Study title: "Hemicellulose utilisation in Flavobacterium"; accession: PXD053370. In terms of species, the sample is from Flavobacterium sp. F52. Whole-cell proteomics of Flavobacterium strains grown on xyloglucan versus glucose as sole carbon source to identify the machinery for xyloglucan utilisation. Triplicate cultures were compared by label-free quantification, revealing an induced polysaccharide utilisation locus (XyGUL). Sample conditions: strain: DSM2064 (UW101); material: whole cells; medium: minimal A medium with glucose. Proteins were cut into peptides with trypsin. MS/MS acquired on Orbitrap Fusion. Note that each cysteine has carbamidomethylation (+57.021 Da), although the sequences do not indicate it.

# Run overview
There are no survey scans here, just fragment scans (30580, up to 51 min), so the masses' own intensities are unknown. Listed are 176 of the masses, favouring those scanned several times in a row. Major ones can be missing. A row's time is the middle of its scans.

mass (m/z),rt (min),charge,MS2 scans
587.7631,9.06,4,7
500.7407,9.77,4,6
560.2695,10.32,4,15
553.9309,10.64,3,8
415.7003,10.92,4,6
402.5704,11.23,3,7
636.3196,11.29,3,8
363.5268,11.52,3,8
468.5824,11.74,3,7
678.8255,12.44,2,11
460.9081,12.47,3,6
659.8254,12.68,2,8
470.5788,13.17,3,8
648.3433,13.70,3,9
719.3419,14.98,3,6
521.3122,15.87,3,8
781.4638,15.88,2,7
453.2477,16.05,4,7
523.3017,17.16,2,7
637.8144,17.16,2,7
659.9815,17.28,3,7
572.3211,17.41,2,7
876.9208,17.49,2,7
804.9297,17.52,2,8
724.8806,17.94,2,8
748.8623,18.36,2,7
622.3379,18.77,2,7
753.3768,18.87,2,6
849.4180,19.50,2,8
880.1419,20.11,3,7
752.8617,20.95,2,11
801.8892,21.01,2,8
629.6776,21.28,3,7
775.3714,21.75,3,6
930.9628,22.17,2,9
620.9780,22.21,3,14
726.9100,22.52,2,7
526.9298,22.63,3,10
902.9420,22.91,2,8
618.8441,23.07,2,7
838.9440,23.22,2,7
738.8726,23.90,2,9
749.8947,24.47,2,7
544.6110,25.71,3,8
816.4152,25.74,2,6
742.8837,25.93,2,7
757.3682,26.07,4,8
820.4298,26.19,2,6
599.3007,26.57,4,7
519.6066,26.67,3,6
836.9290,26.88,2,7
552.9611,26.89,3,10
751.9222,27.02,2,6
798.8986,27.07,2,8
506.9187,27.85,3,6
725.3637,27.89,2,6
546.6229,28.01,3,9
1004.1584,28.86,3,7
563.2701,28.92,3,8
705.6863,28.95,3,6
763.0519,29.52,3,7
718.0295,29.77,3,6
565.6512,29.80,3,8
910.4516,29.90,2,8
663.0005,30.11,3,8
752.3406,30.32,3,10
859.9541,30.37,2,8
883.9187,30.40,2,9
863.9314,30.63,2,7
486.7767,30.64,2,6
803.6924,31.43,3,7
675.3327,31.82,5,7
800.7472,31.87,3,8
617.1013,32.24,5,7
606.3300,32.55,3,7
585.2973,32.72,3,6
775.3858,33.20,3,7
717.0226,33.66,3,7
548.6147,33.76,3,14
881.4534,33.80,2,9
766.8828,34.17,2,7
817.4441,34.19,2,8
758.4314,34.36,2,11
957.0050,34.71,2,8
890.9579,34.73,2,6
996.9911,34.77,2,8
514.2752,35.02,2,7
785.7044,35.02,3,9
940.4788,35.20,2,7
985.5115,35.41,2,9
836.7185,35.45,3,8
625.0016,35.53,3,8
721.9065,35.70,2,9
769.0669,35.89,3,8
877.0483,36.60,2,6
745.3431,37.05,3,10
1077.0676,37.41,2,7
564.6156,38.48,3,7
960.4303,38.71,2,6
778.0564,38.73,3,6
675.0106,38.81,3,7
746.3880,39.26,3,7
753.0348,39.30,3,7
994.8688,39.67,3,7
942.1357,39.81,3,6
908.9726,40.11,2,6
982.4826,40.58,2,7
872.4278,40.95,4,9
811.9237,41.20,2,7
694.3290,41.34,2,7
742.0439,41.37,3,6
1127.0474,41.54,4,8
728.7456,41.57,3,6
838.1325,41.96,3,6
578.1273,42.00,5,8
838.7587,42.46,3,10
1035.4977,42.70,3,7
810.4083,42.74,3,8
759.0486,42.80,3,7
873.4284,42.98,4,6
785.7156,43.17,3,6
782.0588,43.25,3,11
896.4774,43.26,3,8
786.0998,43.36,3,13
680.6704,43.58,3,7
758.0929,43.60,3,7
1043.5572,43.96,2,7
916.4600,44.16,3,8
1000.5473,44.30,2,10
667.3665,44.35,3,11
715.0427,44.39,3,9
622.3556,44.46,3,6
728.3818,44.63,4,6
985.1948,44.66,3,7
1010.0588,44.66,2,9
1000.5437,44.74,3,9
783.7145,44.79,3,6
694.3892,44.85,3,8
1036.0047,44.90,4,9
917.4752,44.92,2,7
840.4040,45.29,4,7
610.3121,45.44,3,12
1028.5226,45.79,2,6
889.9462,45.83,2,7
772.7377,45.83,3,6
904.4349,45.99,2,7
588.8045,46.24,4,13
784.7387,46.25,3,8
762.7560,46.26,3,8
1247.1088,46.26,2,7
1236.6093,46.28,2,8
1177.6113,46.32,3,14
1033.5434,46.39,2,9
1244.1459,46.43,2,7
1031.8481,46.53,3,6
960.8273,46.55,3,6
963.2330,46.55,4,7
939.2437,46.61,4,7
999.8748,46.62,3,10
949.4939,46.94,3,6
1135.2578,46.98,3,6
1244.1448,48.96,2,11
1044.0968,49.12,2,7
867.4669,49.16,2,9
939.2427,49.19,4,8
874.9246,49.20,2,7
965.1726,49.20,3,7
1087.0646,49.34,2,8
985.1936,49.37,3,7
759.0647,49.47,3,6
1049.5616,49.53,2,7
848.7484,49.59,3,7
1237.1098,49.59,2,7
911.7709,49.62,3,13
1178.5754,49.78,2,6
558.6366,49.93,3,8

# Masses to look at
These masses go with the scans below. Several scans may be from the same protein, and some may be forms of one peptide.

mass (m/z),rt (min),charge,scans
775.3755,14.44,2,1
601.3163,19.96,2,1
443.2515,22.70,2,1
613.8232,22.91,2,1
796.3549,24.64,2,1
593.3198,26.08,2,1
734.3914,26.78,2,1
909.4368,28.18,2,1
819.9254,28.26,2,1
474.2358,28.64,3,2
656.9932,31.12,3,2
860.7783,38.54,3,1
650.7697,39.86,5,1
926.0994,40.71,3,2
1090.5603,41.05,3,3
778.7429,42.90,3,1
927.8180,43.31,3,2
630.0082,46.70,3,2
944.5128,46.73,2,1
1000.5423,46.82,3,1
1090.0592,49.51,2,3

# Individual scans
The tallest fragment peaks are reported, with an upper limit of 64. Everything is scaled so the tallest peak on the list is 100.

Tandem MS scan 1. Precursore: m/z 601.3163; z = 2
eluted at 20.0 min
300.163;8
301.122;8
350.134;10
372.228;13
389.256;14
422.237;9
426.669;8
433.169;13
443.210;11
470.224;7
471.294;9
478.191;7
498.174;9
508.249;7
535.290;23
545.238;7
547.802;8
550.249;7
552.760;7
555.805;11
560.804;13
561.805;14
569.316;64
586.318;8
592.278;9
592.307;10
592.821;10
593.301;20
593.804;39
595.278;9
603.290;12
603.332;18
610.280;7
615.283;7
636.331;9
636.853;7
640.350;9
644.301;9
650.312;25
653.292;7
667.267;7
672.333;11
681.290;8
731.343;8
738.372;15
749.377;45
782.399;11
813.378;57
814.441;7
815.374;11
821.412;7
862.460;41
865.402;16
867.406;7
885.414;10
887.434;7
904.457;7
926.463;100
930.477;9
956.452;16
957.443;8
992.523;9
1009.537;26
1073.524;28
Fragment ions: [(535.290, "y5"), (650.312, "y6 +D"), (813.378, "y7 +Y"), (926.463, "y8 +I"), (1073.524, "y9 +F"), (389.256, "b3 +KFI"), (738.372, "b6 +YDA"), (885.414, "b7 +M(+15.99)"), (443.210, "b7++"), (956.452, "b8 +A"), (471.294, "y5-CH4SO"), (586.318, "y6-CH4SO"), (749.377, "y7-CH4SO"), (862.460, "y8-CH4SO"), (1009.537, "y9-CH4SO"), (372.228, "b3-NH3"), (821.412, "b7-CH4SO"), (867.406, "b7-H2O"), (569.316, "p-CH4SO++"), (592.307, "p-H2O++"), (350.134, "internal YDA")]
What it could be: {"KFIYDAM(+15.99)AVK": "confident, 99%"}
Protein: Peptidase M1 membrane alanine aminopeptidase domain-containing protein (SAMN02927916_4467, A0ABY0M6K5, Flavobacterium anhuiense)

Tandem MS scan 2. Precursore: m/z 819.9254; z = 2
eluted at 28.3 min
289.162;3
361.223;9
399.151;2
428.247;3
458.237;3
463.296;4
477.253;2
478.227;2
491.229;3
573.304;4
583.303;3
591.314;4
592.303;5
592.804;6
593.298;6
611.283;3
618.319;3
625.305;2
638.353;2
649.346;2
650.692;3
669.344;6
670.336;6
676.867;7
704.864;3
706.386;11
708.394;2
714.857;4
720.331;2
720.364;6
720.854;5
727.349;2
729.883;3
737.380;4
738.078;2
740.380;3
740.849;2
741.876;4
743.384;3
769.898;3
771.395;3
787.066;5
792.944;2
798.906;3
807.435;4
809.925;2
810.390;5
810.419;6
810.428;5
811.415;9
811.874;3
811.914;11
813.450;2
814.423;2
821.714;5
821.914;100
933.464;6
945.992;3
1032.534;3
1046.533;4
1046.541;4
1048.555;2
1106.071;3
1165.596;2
Fragment ions: [(933.464, "y8"), (1046.541, "y9 +I"), (593.298, "b5"), (706.386, "b6 +I"), (807.435, "b7 +T"), (458.237, "y8-H2O++"), (811.415, "p-NH3++"), (811.914, "p-NH3++ iso1")]
What it could be: {"HLNDLITDQNQSIK": "tentative, 60%"}
Protein: histidine kinase (UN65_14375, A0AAI8CHK1, Flavobacterium columnare), if the peptide is right

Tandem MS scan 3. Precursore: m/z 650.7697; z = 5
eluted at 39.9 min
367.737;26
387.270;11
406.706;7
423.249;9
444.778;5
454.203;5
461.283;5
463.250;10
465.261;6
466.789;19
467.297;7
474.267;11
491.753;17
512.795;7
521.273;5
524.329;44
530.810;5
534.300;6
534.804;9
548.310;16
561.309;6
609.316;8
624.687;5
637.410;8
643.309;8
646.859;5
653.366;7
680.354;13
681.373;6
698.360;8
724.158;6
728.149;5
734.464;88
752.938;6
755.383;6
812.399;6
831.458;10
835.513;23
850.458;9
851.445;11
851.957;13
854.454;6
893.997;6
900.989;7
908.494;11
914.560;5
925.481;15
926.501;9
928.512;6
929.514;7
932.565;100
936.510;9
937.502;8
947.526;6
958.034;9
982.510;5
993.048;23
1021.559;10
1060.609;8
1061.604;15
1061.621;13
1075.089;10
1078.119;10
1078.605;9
Fragment ions: [(387.270, "y3 +LVR"), (524.329, "y4 +H"), (637.410, "y5 +I"), (734.464, "y6 +P"), (367.737, "y6++"), (835.513, "y7 +T"), (932.565, "y8 +P"), (466.789, "y8++"), (831.458, "y14++"), (982.510, "b9"), (491.753, "b9++"), (1021.559, "b19++"), (681.373, "b19+++"), (914.560, "y8-H2O"), (1078.605, "y9-NH3"), (653.366, "y11-NH3++"), (850.458, "b8-H2O"), (851.445, "b8-NH3"), (454.203, "internal HTTN"), (461.283, "internal PIHL")]
What it could be: {"AVAVFDKHNIPVALLHTTNLYPTPIHLVR": "fairly confident, 90%"}

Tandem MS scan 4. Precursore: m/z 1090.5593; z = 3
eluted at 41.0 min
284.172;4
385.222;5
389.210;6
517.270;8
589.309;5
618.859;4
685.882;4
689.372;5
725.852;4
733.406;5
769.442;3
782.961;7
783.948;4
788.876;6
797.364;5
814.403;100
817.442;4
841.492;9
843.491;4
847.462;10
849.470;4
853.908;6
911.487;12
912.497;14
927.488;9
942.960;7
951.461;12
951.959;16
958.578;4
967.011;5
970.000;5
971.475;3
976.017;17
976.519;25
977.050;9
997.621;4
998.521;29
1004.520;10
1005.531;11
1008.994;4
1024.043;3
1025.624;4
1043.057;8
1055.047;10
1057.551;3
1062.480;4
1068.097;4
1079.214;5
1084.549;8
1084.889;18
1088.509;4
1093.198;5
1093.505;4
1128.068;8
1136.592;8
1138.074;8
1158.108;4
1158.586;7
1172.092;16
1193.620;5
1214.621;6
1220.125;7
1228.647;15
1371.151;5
Fragment ions: [(389.210, "y3 +VDR"), (517.270, "y4 +Q"), (814.403, "y7 +PEA"), (927.488, "y8 +L"), (998.521, "y9 +A"), (788.876, "y14++"), (951.461, "y17++ +PVE"), (385.222, "b3 +LDR"), (841.492, "b7"), (1025.624, "b9 +LA"), (733.406, "b13++"), (782.961, "b14++ +V"), (847.462, "b15++ +E"), (911.487, "b16++ +Q"), (976.017, "b17++ +E"), (1004.520, "b18++ +G"), (1055.047, "b19++ +T"), (1136.592, "b20++ +Y"), (1172.092, "b21++ +A"), (1228.647, "b22++ +L"), (797.364, "y7-NH3"), (942.960, "y17-NH3++"), (618.859, "b11-H2O++"), (967.011, "b17-H2O++"), (1128.068, "b20-NH3++"), (1220.125, "b22-NH3++"), (997.621, "a9"), (1084.549, "p-H2O+++"), (1084.889, "p-NH3+++"), (951.959, "y17++ iso1"), (976.519, "b17++ iso1")]
What it could be: {"LDRPFLVLATQNPVEQEGTYALPEAQVDR": "confident, 99%"}
Protein: ATPase (BB050_01846, A0A1G5CLH1, Flavobacterium anhuiense)

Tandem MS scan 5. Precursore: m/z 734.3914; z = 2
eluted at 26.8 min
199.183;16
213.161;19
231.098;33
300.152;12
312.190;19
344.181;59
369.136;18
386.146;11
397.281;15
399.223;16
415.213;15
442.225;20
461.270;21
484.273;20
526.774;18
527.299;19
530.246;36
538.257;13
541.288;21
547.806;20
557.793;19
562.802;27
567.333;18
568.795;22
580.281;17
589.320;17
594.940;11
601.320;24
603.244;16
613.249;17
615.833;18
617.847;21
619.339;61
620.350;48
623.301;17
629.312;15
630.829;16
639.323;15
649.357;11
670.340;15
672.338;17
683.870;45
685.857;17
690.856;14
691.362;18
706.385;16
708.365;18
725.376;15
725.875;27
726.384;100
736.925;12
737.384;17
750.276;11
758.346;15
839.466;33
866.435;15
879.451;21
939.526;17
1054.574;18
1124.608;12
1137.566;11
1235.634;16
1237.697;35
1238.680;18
Fragment ions: [(461.270, "y4"), (589.320, "y5 +Q"), (726.384, "y6 +H"), (839.466, "y7 +I"), (1124.608, "y10 +ADV"), (562.802, "y10++"), (1237.697, "y11 +I"), (619.339, "y11++"), (683.870, "y12++ +E"), (231.098, "b2 +TE"), (344.181, "b3 +I"), (415.213, "b4 +A"), (530.246, "b5 +D"), (629.312, "b6 +V"), (879.451, "b8 +IH"), (708.365, "y6-H2O"), (601.320, "a6"), (725.376, "p-H2O++"), (725.875, "p-NH3++"), (213.161, "internal VI"), (300.152, "internal IAD"), (399.223, "internal IADV")]
What it could be: {"TEIADVIHQQVSK": "confident, 99%"}

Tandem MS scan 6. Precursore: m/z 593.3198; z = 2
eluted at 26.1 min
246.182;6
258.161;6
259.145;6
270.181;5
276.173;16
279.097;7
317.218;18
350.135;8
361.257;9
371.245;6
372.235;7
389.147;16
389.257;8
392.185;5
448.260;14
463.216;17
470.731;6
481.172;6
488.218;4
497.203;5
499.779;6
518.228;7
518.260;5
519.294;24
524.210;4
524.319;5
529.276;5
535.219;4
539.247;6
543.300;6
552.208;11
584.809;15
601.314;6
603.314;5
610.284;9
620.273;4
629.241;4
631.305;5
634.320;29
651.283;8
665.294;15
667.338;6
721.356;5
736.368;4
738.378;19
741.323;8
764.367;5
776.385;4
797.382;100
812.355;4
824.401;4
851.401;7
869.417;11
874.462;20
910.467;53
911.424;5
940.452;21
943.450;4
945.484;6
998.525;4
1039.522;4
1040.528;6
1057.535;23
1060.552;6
Relative to scan 1, the neutral mass is about 15.99 Da lighter. Recurring here: scan 1's b3 and b6. Moved by the same mass: scan 1's b7 to 869.417, b8 to 940.452, y5 to 519.294, y6 to 634.320, y7 to 797.382.
Fragment ions: [(246.182, "y2 +VK"), (317.218, "y3 +A"), (448.260, "y4 +M"), (519.294, "y5 +A"), (634.320, "y6 +D"), (797.382, "y7 +Y"), (910.467, "y8 +I"), (1057.535, "y9 +F"), (529.276, "y9++"), (276.173, "b2 +KF"), (389.257, "b3 +I"), (667.338, "b5 +YD"), (738.378, "b6 +A"), (869.417, "b7 +M"), (940.452, "b8 +A"), (470.731, "b8++"), (1039.522, "b9 +V"), (258.161, "b2-H2O"), (259.145, "b2-NH3"), (371.245, "b3-H2O"), (721.356, "b6-NH3"), (851.401, "b7-H2O"), (361.257, "a3"), (584.809, "p-NH3++"), (279.097, "internal YD"), (350.135, "internal YDA"), (389.147, "internal DAMA"), (463.216, "internal IYDA"), (481.172, "internal YDAM"), (539.247, "internal FIYD")]
What it could be: {"KFIYDAMAVK": "confident, 99%"}
Protein: Peptidase M1 membrane alanine aminopeptidase domain-containing protein (SAMN02927916_4467, A0ABY0M6K5, Flavobacterium anhuiense)

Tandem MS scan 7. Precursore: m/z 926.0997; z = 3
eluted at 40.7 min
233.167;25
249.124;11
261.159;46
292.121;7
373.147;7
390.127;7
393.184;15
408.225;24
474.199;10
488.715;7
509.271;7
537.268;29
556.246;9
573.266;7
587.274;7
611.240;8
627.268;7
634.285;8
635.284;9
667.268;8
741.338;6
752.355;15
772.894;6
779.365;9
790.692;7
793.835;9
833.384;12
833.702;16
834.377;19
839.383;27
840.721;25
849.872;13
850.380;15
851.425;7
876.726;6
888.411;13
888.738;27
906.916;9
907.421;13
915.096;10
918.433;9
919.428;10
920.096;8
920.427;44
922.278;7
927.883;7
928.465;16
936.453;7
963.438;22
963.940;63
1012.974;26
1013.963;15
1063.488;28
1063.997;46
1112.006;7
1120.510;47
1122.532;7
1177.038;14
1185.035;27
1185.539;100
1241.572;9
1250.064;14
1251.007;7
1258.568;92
Fragment ions: [(393.184, "y3 +DMK"), (556.246, "y4 +Y"), (849.872, "y13++"), (963.438, "y15++ +NL"), (1012.974, "y16++ +V"), (1063.488, "y17++ +T"), (1120.510, "y18++ +N"), (1185.035, "y19++ +E"), (1258.568, "y20++ +F"), (839.383, "y20+++"), (261.159, "b2 +LF"), (408.225, "b3 +F"), (537.268, "b4 +E"), (752.355, "b6 +NT"), (851.425, "b7 +V"), (1250.064, "b20++"), (667.268, "y5-NH3"), (1112.006, "y18-NH3++"), (634.285, "b5-NH3"), (1241.572, "b20-NH3++"), (233.167, "a2"), (509.271, "a4"), (920.096, "p-H2O+++"), (920.427, "p-NH3+++"), (850.380, "y13++ iso1"), (1063.997, "y17++ iso1")]
What it could be: {"LFFENTVNLLHTNEEYQQYDMK": "fairly confident, 90%"}

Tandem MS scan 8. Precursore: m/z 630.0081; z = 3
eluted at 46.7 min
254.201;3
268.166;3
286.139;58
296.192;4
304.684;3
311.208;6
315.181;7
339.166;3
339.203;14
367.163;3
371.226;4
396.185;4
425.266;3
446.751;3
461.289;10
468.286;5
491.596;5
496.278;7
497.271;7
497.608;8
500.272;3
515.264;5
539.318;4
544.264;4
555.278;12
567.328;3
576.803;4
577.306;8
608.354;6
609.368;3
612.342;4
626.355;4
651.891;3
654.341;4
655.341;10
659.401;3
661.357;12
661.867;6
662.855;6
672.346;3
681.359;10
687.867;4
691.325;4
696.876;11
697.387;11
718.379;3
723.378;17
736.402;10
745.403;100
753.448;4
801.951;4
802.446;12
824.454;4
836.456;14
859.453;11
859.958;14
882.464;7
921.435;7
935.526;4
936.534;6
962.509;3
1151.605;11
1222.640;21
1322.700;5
Fragment ions: [(461.289, "y3 +WKK"), (608.354, "y4 +F"), (304.684, "y4++"), (723.378, "y5 +D"), (836.456, "y6 +L"), (935.526, "y7 +V"), (1151.605, "y9 +SE"), (1222.640, "y10 +A"), (661.357, "y11++ +V"), (696.876, "y12++ +A"), (745.403, "y13++ +P"), (801.951, "y14++ +L"), (859.453, "y15++ +D"), (286.139, "b3 +GLD"), (496.278, "b5 +LP"), (824.454, "b9"), (687.867, "y12-H2O++"), (736.402, "y13-H2O++"), (268.166, "internal PAV"), (315.181, "internal WK"), (339.203, "internal PAVA"), (555.278, "internal PAVASE"), (859.958, "y15++ iso1")]
What it could be: {"GLDLPAVASEVLDFWKK": "confident, 99%"}

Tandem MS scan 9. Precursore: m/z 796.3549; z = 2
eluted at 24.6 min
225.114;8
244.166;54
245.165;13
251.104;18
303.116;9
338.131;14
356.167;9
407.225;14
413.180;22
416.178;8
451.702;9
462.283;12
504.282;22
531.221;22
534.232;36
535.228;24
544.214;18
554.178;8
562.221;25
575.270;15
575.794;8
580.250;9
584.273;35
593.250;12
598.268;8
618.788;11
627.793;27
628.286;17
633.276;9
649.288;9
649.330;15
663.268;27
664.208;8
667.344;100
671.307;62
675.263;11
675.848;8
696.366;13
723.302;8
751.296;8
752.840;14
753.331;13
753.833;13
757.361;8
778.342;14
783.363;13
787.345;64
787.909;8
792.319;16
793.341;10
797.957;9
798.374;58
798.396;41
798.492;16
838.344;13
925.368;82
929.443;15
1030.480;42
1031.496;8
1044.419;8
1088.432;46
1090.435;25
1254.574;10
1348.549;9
Fragment ions: [(244.166, "y2 +PK"), (407.225, "y3 +Y"), (504.282, "y4 +P"), (667.344, "y5 +Y"), (929.443, "y7 +FD"), (1030.480, "y8 +T"), (584.273, "y9++ +H"), (1254.574, "y10 +S"), (627.793, "y10++"), (671.307, "y11++ +S"), (752.840, "y12++ +Y"), (251.104, "b2 +SY"), (338.131, "b3 +S"), (562.221, "b5 +SH"), (663.268, "b6 +T"), (925.368, "b8 +FD"), (1088.432, "b9 +Y"), (593.250, "b10++ +P"), (1348.549, "b11 +Y"), (723.302, "b12++ +P"), (575.270, "y9-H2O++"), (618.788, "y10-H2O++"), (544.214, "b5-H2O"), (792.319, "b7-H2O"), (534.232, "a5"), (787.345, "p-H2O++"), (413.180, "internal SSHT")]
What it could be: {"SYSSHTFDYPYPK": "confident, 99%"}
Protein: Peptidase M1 membrane alanine aminopeptidase domain-containing protein (SAMN02927916_4467, A0ABY0M6K5, Flavobacterium anhuiense)

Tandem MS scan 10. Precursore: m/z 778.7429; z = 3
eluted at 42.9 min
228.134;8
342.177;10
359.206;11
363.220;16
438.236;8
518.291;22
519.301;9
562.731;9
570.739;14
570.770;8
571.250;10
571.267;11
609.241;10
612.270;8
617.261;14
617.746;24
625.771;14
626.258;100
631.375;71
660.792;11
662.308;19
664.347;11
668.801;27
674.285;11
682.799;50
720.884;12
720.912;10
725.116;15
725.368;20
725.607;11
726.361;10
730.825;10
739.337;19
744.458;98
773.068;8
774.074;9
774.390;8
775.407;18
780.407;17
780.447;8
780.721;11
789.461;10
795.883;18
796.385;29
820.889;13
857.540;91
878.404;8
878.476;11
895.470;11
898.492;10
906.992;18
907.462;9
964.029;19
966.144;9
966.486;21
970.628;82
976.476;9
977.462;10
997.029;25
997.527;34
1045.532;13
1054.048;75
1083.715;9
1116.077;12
Fragment ions: [(518.291, "y5"), (631.375, "y6 +I"), (744.458, "y7 +L"), (857.540, "y8 +I"), (970.628, "y9 +L"), (1083.715, "y10 +I"), (720.912, "y13++ +DNQ"), (789.461, "y14++ +H"), (997.029, "y17++ +WDN"), (1054.048, "y18++ +N"), (228.134, "b2 +NI"), (342.177, "b3 +N"), (626.258, "b10++"), (682.799, "b11++ +I"), (739.337, "b12++ +L"), (795.883, "b13++ +I"), (780.447, "y14-H2O++"), (895.470, "y16-NH3++"), (1045.532, "y18-NH3++"), (617.261, "b10-H2O++"), (617.746, "b10-NH3++"), (674.285, "b11-NH3++"), (730.825, "b12-NH3++"), (773.068, "p-NH3+++"), (796.385, "b13++ iso1"), (997.527, "y17++ iso1")]
What it could be: {"NINWDNHDNQILILISQGVK": "confident, 99%"}

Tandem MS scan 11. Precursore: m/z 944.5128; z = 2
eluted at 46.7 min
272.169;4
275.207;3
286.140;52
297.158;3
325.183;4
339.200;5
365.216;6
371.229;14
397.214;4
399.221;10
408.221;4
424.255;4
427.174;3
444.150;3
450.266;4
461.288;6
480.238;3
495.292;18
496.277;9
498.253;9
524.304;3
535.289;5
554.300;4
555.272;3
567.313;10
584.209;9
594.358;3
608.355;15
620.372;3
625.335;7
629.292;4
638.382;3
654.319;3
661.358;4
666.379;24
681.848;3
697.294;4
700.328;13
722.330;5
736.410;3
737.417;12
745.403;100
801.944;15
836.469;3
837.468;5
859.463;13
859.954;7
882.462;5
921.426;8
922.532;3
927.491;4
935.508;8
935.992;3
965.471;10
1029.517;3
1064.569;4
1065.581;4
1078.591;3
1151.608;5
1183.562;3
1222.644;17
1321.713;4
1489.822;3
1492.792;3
Same neutral mass as scan 8, in a different charge state and at about the same time. Shared peaks include scan 8's y4, y6, y9, y10, y11++, y13++, y14++ and y15++.
Fragment ions: [(275.207, "y2 +KK"), (461.288, "y3 +W"), (608.355, "y4 +F"), (836.469, "y6 +LD"), (1064.569, "y8 +EV"), (1151.608, "y9 +S"), (1222.644, "y10 +A"), (1321.713, "y11 +V"), (661.358, "y11++"), (1489.822, "y13 +PA"), (745.403, "y13++"), (801.944, "y14++ +L"), (859.463, "y15++ +D"), (286.140, "b3 +GLD"), (399.221, "b4 +L"), (496.277, "b5 +P"), (567.313, "b6 +A"), (666.379, "b7 +V"), (737.417, "b8 +A"), (736.410, "y13-H2O++"), (371.229, "a4"), (638.382, "a7"), (935.508, "p-H2O++"), (935.992, "p-NH3++"), (339.200, "internal PAVA"), (1065.581, "y8 iso1")]
What it could be: {"GLDLPAVASEVLDFWKK": "confident, 99%"}

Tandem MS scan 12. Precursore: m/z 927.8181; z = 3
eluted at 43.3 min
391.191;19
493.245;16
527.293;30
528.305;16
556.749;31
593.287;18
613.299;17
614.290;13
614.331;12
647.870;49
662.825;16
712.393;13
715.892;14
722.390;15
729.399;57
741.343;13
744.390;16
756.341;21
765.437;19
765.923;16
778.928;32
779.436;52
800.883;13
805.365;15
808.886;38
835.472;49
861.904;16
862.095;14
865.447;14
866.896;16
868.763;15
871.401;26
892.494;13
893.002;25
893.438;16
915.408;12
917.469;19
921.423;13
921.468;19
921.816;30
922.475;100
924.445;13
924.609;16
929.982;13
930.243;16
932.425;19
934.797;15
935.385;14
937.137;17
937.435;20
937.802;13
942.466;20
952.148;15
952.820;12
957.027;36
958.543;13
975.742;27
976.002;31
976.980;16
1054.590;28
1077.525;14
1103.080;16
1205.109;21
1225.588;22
Fragment ions: [(391.191, "y3 +SER"), (593.287, "y5 +TT"), (756.341, "y6 +Y"), (556.749, "y9++ +NQN"), (1225.588, "y10 +I"), (613.299, "y10++"), (662.825, "y11++ +V"), (921.468, "y15++"), (712.393, "b6"), (527.293, "b9++ +DIL"), (647.870, "b11++ +LQ"), (729.399, "b12++ +Y"), (778.928, "b13++ +V"), (835.472, "b14++ +I"), (892.494, "b15++ +N"), (1205.109, "y20-NH3++"), (922.475, "b8-H2O"), (921.816, "p-H2O+++"), (779.436, "b13++ iso1"), (893.002, "b15++ iso1")]
What it could be: {"VQKENIDILLQYVINQNYTTSER": "confident, 99%"}

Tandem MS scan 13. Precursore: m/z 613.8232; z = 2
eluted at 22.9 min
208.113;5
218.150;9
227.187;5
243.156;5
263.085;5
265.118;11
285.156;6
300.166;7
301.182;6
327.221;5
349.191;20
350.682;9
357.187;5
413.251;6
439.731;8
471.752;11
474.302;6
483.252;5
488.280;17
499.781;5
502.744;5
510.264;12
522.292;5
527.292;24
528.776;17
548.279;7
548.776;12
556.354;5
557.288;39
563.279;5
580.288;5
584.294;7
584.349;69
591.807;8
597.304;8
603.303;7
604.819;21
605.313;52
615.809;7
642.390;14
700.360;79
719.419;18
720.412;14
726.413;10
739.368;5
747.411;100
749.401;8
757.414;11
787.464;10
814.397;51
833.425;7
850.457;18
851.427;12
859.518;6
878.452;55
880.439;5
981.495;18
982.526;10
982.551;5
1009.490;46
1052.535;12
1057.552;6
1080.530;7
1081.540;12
Fragment ions: [(218.150, "y2 +AK"), (349.191, "y3 +M"), (584.349, "b5"), (747.411, "b6 +Y"), (878.452, "b7 +M"), (439.731, "b7++"), (1009.490, "b8 +M"), (1080.530, "b9 +A"), (1052.535, "y9-H2O"), (556.354, "a5"), (719.419, "a6"), (850.457, "a7"), (981.495, "a8"), (604.819, "p-H2O++"), (605.313, "p-NH3++")]
What it could be: {"RITVNYMMAK": "fairly confident, 95%"}
Protein: Tyrosine--tRNA ligase (tyrS, A0ABY0M2Z2, Flavobacterium anhuiense)

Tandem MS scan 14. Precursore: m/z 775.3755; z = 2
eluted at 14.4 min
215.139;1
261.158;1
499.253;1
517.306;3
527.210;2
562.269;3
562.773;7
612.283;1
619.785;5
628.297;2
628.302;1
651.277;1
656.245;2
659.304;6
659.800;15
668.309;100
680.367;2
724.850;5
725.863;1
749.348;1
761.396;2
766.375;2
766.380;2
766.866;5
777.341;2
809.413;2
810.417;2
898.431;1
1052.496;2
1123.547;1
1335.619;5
Fragment ions: [(261.158, "y2 +NK"), (517.306, "y4 +KQ"), (680.367, "y5 +Y"), (809.413, "y6 +E"), (1052.496, "y8 +NE"), (1123.547, "y9 +A"), (562.269, "y9++"), (619.785, "y10++ +D"), (1335.619, "y11 +P"), (668.309, "y11++"), (724.850, "y12++ +L"), (215.139, "b2 +TL"), (659.304, "y11-H2O++"), (659.800, "y11-NH3++"), (766.375, "p-H2O++"), (766.866, "p-NH3++"), (527.210, "internal PDANE"), (656.245, "internal PDANEE")]
What it could be: {"TLPDANEEYKQNK": "confident, 99%"}

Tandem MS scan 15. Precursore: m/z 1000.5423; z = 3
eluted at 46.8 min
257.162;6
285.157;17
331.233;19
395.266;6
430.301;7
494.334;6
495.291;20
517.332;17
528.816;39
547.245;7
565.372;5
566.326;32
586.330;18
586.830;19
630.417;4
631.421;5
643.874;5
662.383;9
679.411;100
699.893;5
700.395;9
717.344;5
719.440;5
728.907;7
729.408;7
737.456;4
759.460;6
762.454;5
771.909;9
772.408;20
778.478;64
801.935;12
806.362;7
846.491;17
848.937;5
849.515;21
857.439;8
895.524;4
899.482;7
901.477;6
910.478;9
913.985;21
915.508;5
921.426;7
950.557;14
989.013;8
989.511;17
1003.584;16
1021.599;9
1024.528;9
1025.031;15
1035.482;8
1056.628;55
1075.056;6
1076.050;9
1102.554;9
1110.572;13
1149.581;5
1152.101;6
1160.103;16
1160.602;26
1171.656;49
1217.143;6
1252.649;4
Fragment ions: [(586.830, "y10++"), (700.395, "y12++ +IN"), (1217.143, "y21++"), (1171.656, "b21++")]
What it could be: {"IILINNLNLSTNYNINADSLKWSPLR": "tentative, 50%"}
Protein: Organic solvent tolerance protein OstA (BWK62_07310, A0A246GB64, Flavobacterium columnare), if the peptide is right

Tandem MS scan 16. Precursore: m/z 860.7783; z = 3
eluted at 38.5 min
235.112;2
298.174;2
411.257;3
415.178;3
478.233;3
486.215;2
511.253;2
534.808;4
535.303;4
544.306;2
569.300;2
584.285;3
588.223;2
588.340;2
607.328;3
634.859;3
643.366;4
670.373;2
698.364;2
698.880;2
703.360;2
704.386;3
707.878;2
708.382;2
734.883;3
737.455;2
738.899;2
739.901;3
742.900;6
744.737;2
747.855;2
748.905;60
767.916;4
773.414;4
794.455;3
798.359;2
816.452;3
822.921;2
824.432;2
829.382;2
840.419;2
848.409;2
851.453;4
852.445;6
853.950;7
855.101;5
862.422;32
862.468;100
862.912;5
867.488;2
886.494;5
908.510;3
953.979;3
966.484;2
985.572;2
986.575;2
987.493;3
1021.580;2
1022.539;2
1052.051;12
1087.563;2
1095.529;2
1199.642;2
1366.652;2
Fragment ions: [(966.484, "y9"), (1095.529, "y10 +E"), (1366.652, "y13 +AEA"), (747.855, "y14++ +Q"), (953.979, "y18++"), (1052.051, "y20++ +PV"), (235.112, "b2 +SF"), (478.233, "b4 +DK"), (773.414, "b7 +PVV"), (886.494, "b8 +I"), (985.572, "b9 +V"), (643.366, "b12++ +TQA"), (707.878, "b13++ +E"), (534.808, "b10-H2O++"), (535.303, "b10-NH3++"), (634.859, "b12-NH3++"), (698.880, "b13-H2O++"), (734.883, "b14-NH3++"), (855.101, "p-NH3+++"), (708.382, "b13++ iso1"), (986.575, "b9 iso1")]
What it could be: {"SFDKPVVIVTQAEAEAAEKGFSEK": "confident, 99%"}
Protein: Peptidase M1 membrane alanine aminopeptidase domain-containing protein (SAMN02927916_4467, A0ABY0M6K5, Flavobacterium anhuiense)

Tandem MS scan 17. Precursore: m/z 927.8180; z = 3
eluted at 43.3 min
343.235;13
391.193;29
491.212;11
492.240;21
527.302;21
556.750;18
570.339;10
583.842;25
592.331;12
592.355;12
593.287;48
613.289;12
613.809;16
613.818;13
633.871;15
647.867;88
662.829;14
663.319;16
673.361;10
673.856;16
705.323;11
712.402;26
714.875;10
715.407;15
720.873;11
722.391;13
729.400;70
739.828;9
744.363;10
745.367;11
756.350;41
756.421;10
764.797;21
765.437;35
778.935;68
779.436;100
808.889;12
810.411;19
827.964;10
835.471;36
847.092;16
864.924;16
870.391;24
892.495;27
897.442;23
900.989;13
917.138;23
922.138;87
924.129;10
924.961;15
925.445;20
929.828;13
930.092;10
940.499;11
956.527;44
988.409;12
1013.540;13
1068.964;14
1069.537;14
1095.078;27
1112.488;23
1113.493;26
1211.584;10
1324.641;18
The same precursor as scan 12 and at about the same time. Shared peaks include that scan's b14++, b15++, y3, y5, y6, y9++, y10++ and y11++.
Fragment ions: [(391.193, "y3 +SER"), (492.240, "y4 +T"), (593.287, "y5 +T"), (756.350, "y6 +Y"), (870.391, "y7 +N"), (1112.488, "y9 +NQ"), (556.750, "y9++"), (613.289, "y10++ +I"), (1324.641, "y11 +V"), (662.829, "y11++"), (744.363, "y12++ +Y"), (864.924, "y14++ +LQ"), (712.402, "b6"), (940.499, "b8 +DI"), (527.302, "b9++ +L"), (583.842, "b10++ +L"), (647.867, "b11++ +Q"), (729.400, "b12++ +Y"), (778.935, "b13++ +V"), (835.471, "b14++ +I"), (892.495, "b15++ +N"), (956.527, "b16++ +Q"), (1013.540, "b17++ +N"), (1095.078, "b18++ +Y"), (491.212, "y8-NH3++"), (810.411, "b7-NH3"), (922.138, "p-NH3+++"), (779.436, "b13++ iso1"), (1113.493, "y9 iso1")]
What it could be: {"VQKENIDILLQYVINQNYTTSER": "confident, 99%"}

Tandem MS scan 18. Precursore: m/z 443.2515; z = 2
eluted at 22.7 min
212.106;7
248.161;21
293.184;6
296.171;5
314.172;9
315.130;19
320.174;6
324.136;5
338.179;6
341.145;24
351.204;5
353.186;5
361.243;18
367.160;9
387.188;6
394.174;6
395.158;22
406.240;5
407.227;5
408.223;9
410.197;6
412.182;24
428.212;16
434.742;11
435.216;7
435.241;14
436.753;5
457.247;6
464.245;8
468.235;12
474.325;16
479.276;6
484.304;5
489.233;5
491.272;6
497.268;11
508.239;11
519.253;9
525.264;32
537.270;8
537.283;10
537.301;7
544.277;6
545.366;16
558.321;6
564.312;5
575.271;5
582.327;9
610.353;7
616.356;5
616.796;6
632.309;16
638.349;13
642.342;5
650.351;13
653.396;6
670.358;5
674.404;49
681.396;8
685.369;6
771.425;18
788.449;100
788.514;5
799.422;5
Fragment ions: [(248.161, "y2 +TK"), (361.243, "y3 +I"), (474.325, "y4 +L"), (545.366, "y5 +A"), (674.404, "y6 +E"), (788.449, "y7 +N"), (212.106, "b2 +PN"), (341.145, "b3 +E"), (412.182, "b4 +A"), (525.264, "b5 +L"), (638.349, "b6 +I"), (771.425, "y7-NH3"), (394.174, "b4-H2O"), (395.158, "b4-NH3"), (508.239, "b5-NH3"), (497.268, "a5"), (610.353, "a6"), (434.742, "p-NH3++"), (314.172, "internal EAL"), (315.130, "internal NEA"), (428.212, "internal NEAL")]
What it could be: {"PNEALITK": "fairly confident, 90%"}

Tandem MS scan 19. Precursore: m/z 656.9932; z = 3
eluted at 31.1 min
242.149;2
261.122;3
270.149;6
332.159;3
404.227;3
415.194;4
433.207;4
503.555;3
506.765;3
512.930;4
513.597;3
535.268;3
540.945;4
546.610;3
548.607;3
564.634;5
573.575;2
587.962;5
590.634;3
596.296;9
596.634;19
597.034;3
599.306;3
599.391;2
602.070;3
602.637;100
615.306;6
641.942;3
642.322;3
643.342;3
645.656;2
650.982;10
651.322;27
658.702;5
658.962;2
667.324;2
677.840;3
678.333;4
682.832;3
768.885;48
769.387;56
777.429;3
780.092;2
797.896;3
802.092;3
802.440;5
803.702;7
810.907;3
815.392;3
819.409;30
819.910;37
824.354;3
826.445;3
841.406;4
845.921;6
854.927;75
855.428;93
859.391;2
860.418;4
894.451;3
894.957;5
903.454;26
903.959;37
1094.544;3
Fragment ions: [(615.306, "y5"), (768.885, "y13++"), (819.409, "y14++ +T"), (546.610, "y14+++"), (854.927, "y15++ +A"), (903.454, "y16++ +P"), (602.637, "y16+++"), (261.122, "b2 +YP"), (332.159, "b3 +A"), (433.207, "b4 +T"), (677.840, "b12++"), (845.921, "y15-H2O++"), (415.194, "b4-H2O"), (894.451, "b8-H2O"), (650.982, "p-H2O+++"), (651.322, "p-NH3+++"), (769.387, "y13++ iso1"), (819.910, "y14++ iso1"), (855.428, "y15++ iso1"), (903.959, "y16++ iso1")]
What it could be: {"YPATPERPVVEDYFGTK": "fairly confident, 90%"}

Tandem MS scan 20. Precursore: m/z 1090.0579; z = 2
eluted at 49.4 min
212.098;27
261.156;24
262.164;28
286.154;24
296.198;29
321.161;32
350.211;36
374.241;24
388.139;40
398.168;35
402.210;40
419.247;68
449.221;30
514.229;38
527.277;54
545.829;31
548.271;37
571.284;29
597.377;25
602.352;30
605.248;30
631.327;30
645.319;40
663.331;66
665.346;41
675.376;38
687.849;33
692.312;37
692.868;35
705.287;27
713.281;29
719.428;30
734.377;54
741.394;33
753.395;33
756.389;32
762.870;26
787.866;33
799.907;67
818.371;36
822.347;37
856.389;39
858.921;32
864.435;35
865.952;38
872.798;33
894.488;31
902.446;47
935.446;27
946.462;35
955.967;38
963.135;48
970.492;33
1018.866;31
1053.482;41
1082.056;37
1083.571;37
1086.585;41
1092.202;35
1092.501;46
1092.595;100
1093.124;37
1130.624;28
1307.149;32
Fragment ions: [(261.156, "y2 +NK"), (374.241, "y3 +I"), (602.352, "y5 +DI"), (663.331, "b6"), (734.377, "b7 +A"), (946.462, "y17-H2O++"), (645.319, "b6-H2O")]
What it could be: {"VGITYEAEAENITSVDIINK": "fairly confident, 90%"}
Protein: ATPase (BB050_01846, A0A1G5CLH1, Flavobacterium anhuiense)

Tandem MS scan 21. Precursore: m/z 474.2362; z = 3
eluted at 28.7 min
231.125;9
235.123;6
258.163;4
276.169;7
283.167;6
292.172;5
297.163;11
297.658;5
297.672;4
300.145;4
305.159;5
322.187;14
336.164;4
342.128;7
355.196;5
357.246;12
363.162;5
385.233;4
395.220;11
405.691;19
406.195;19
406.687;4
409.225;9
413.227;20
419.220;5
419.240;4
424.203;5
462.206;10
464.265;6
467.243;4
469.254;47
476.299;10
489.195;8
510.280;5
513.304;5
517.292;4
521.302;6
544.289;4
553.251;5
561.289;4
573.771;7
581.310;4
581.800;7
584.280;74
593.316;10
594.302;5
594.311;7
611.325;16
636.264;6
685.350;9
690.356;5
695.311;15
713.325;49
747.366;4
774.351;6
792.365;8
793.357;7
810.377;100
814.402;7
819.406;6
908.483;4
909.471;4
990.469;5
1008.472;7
Fragment ions: [(322.187, "y2 +FR"), (469.254, "y3 +F"), (584.280, "y4 +D"), (713.325, "y5 +E"), (810.377, "y6 +P"), (405.691, "y6++"), (1008.472, "y8 +PT"), (276.169, "b2 +FK"), (413.227, "b3 +H"), (510.280, "b4 +P"), (611.325, "b5 +T"), (419.220, "b7++ +PE"), (305.159, "y2-NH3"), (695.311, "y5-H2O"), (792.365, "y6-H2O"), (793.357, "y6-NH3"), (990.469, "y8-H2O"), (258.163, "b2-H2O"), (395.220, "b3-H2O"), (593.316, "b5-H2O"), (594.302, "b5-NH3"), (297.163, "b5-H2O++"), (297.658, "b5-NH3++"), (819.406, "b7-H2O"), (385.233, "a3"), (336.164, "internal HPT"), (342.128, "internal PED"), (489.195, "internal PEDF"), (636.264, "internal PEDFF"), (406.195, "y6++ iso1")]
What it could be: {"FKHPTPEDFFR": "confident, 99%"}
Protein: Peptidase M1 membrane alanine aminopeptidase domain-containing protein (SAMN02927916_4467, A0ABY0M6K5, Flavobacterium anhuiense)

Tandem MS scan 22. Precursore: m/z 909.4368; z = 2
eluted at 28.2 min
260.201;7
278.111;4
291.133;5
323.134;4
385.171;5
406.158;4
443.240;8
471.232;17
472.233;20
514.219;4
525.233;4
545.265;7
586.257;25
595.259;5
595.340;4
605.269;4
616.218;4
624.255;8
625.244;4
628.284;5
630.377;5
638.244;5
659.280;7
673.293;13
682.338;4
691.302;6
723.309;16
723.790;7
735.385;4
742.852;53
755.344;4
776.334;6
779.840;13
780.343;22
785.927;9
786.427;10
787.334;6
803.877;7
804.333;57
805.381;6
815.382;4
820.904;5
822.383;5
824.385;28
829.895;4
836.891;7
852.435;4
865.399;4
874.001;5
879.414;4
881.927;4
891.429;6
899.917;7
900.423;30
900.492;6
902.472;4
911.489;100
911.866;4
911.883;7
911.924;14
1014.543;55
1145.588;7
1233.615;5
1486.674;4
Fragment ions: [(260.201, "y2 +LK"), (630.377, "y5 +EQL"), (1014.543, "y9"), (1145.588, "y10 +M"), (742.852, "y13++ +HDS"), (824.385, "y14++ +Y"), (471.232, "b4"), (586.257, "b5 +D"), (673.293, "b6 +S"), (804.333, "b7 +M"), (659.280, "b12++"), (723.309, "b13++ +Q"), (779.840, "b14++ +L"), (815.382, "y14-H2O++"), (443.240, "a4"), (776.334, "a7"), (900.423, "p-H2O++"), (385.171, "internal PGTE"), (780.343, "b14++ iso1")]
What it could be: {"GLYHDSMPGTEEQLLK": "confident, 99%"}
Protein: Tyrosine--tRNA ligase (tyrS, A0ABY0M2Z2, Flavobacterium anhuiense)

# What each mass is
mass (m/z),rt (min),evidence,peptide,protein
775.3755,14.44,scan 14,TLPDANEEYKQNK,-
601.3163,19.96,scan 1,KFIYDAM(+15.99)AVK,Peptidase M1 membrane alanine aminopeptidase domain-containing protein (A0ABY0M6K5)
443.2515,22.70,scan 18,PNEALITK,-
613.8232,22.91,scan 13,RITVNYMMAK,tyrS
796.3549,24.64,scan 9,SYSSHTFDYPYPK,Peptidase M1 membrane alanine aminopeptidase domain-containing protein (A0ABY0M6K5)
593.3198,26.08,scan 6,KFIYDAMAVK,Peptidase M1 membrane alanine aminopeptidase domain-containing protein (A0ABY0M6K5)
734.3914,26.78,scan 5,TEIADVIHQQVSK,-
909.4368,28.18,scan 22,GLYHDSMPGTEEQLLK,tyrS
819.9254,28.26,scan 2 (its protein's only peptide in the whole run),HLNDLITDQNQSIK (uncertain),"histidine kinase (A0AAI8CHK1), if the peptide is right (rests on one peptide)"
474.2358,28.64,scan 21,FKHPTPEDFFR,Peptidase M1 membrane alanine aminopeptidase domain-containing protein (A0ABY0M6K5)
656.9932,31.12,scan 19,YPATPERPVVEDYFGTK,-
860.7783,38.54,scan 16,SFDKPVVIVTQAEAEAAEKGFSEK,Peptidase M1 membrane alanine aminopeptidase domain-containing protein (A0ABY0M6K5)
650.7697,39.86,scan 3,AVAVFDKHNIPVALLHTTNLYPTPIHLVR,-
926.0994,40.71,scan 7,LFFENTVNLLHTNEEYQQYDMK,-
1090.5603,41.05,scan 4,LDRPFLVLATQNPVEQEGTYALPEAQVDR,ATPase (A0A1G5CLH1)
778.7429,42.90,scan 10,NINWDNHDNQILILISQGVK,-
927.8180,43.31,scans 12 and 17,VQKENIDILLQYVINQNYTTSER,-
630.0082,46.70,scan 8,GLDLPAVASEVLDFWKK,-
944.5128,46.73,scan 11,GLDLPAVASEVLDFWKK,-
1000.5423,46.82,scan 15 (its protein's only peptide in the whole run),IILINNLNLSTNYNINADSLKWSPLR (uncertain),"Organic solvent tolerance protein OstA (A0A246GB64), if the peptide is right (rests on one peptide)"
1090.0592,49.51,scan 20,VGITYEAEAENITSVDIINK,ATPase (A0A1G5CLH1)

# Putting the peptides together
- Scans 1, 6, 9, 16 and 21: 4 peptides of Peptidase M1 membrane alanine aminopeptidase domain-containing protein (SAMN02927916_4467, A0ABY0M6K5, Flavobacterium anhuiense). These scans cover residues 288-311, 332-341, 375-387 and 543-553 of its 747 residues.
- Scans 4 and 20: 2 peptides of ATPase (BB050_01846, A0A1G5CLH1, Flavobacterium anhuiense). These scans cover residues 153-181 and 307-326 of its 334 residues.
- Scans 13 and 22: 2 peptides of Tyrosine--tRNA ligase (tyrS, A0ABY0M2Z2, Flavobacterium anhuiense). These scans cover residues 12-27 and 142-151 of its 431 residues.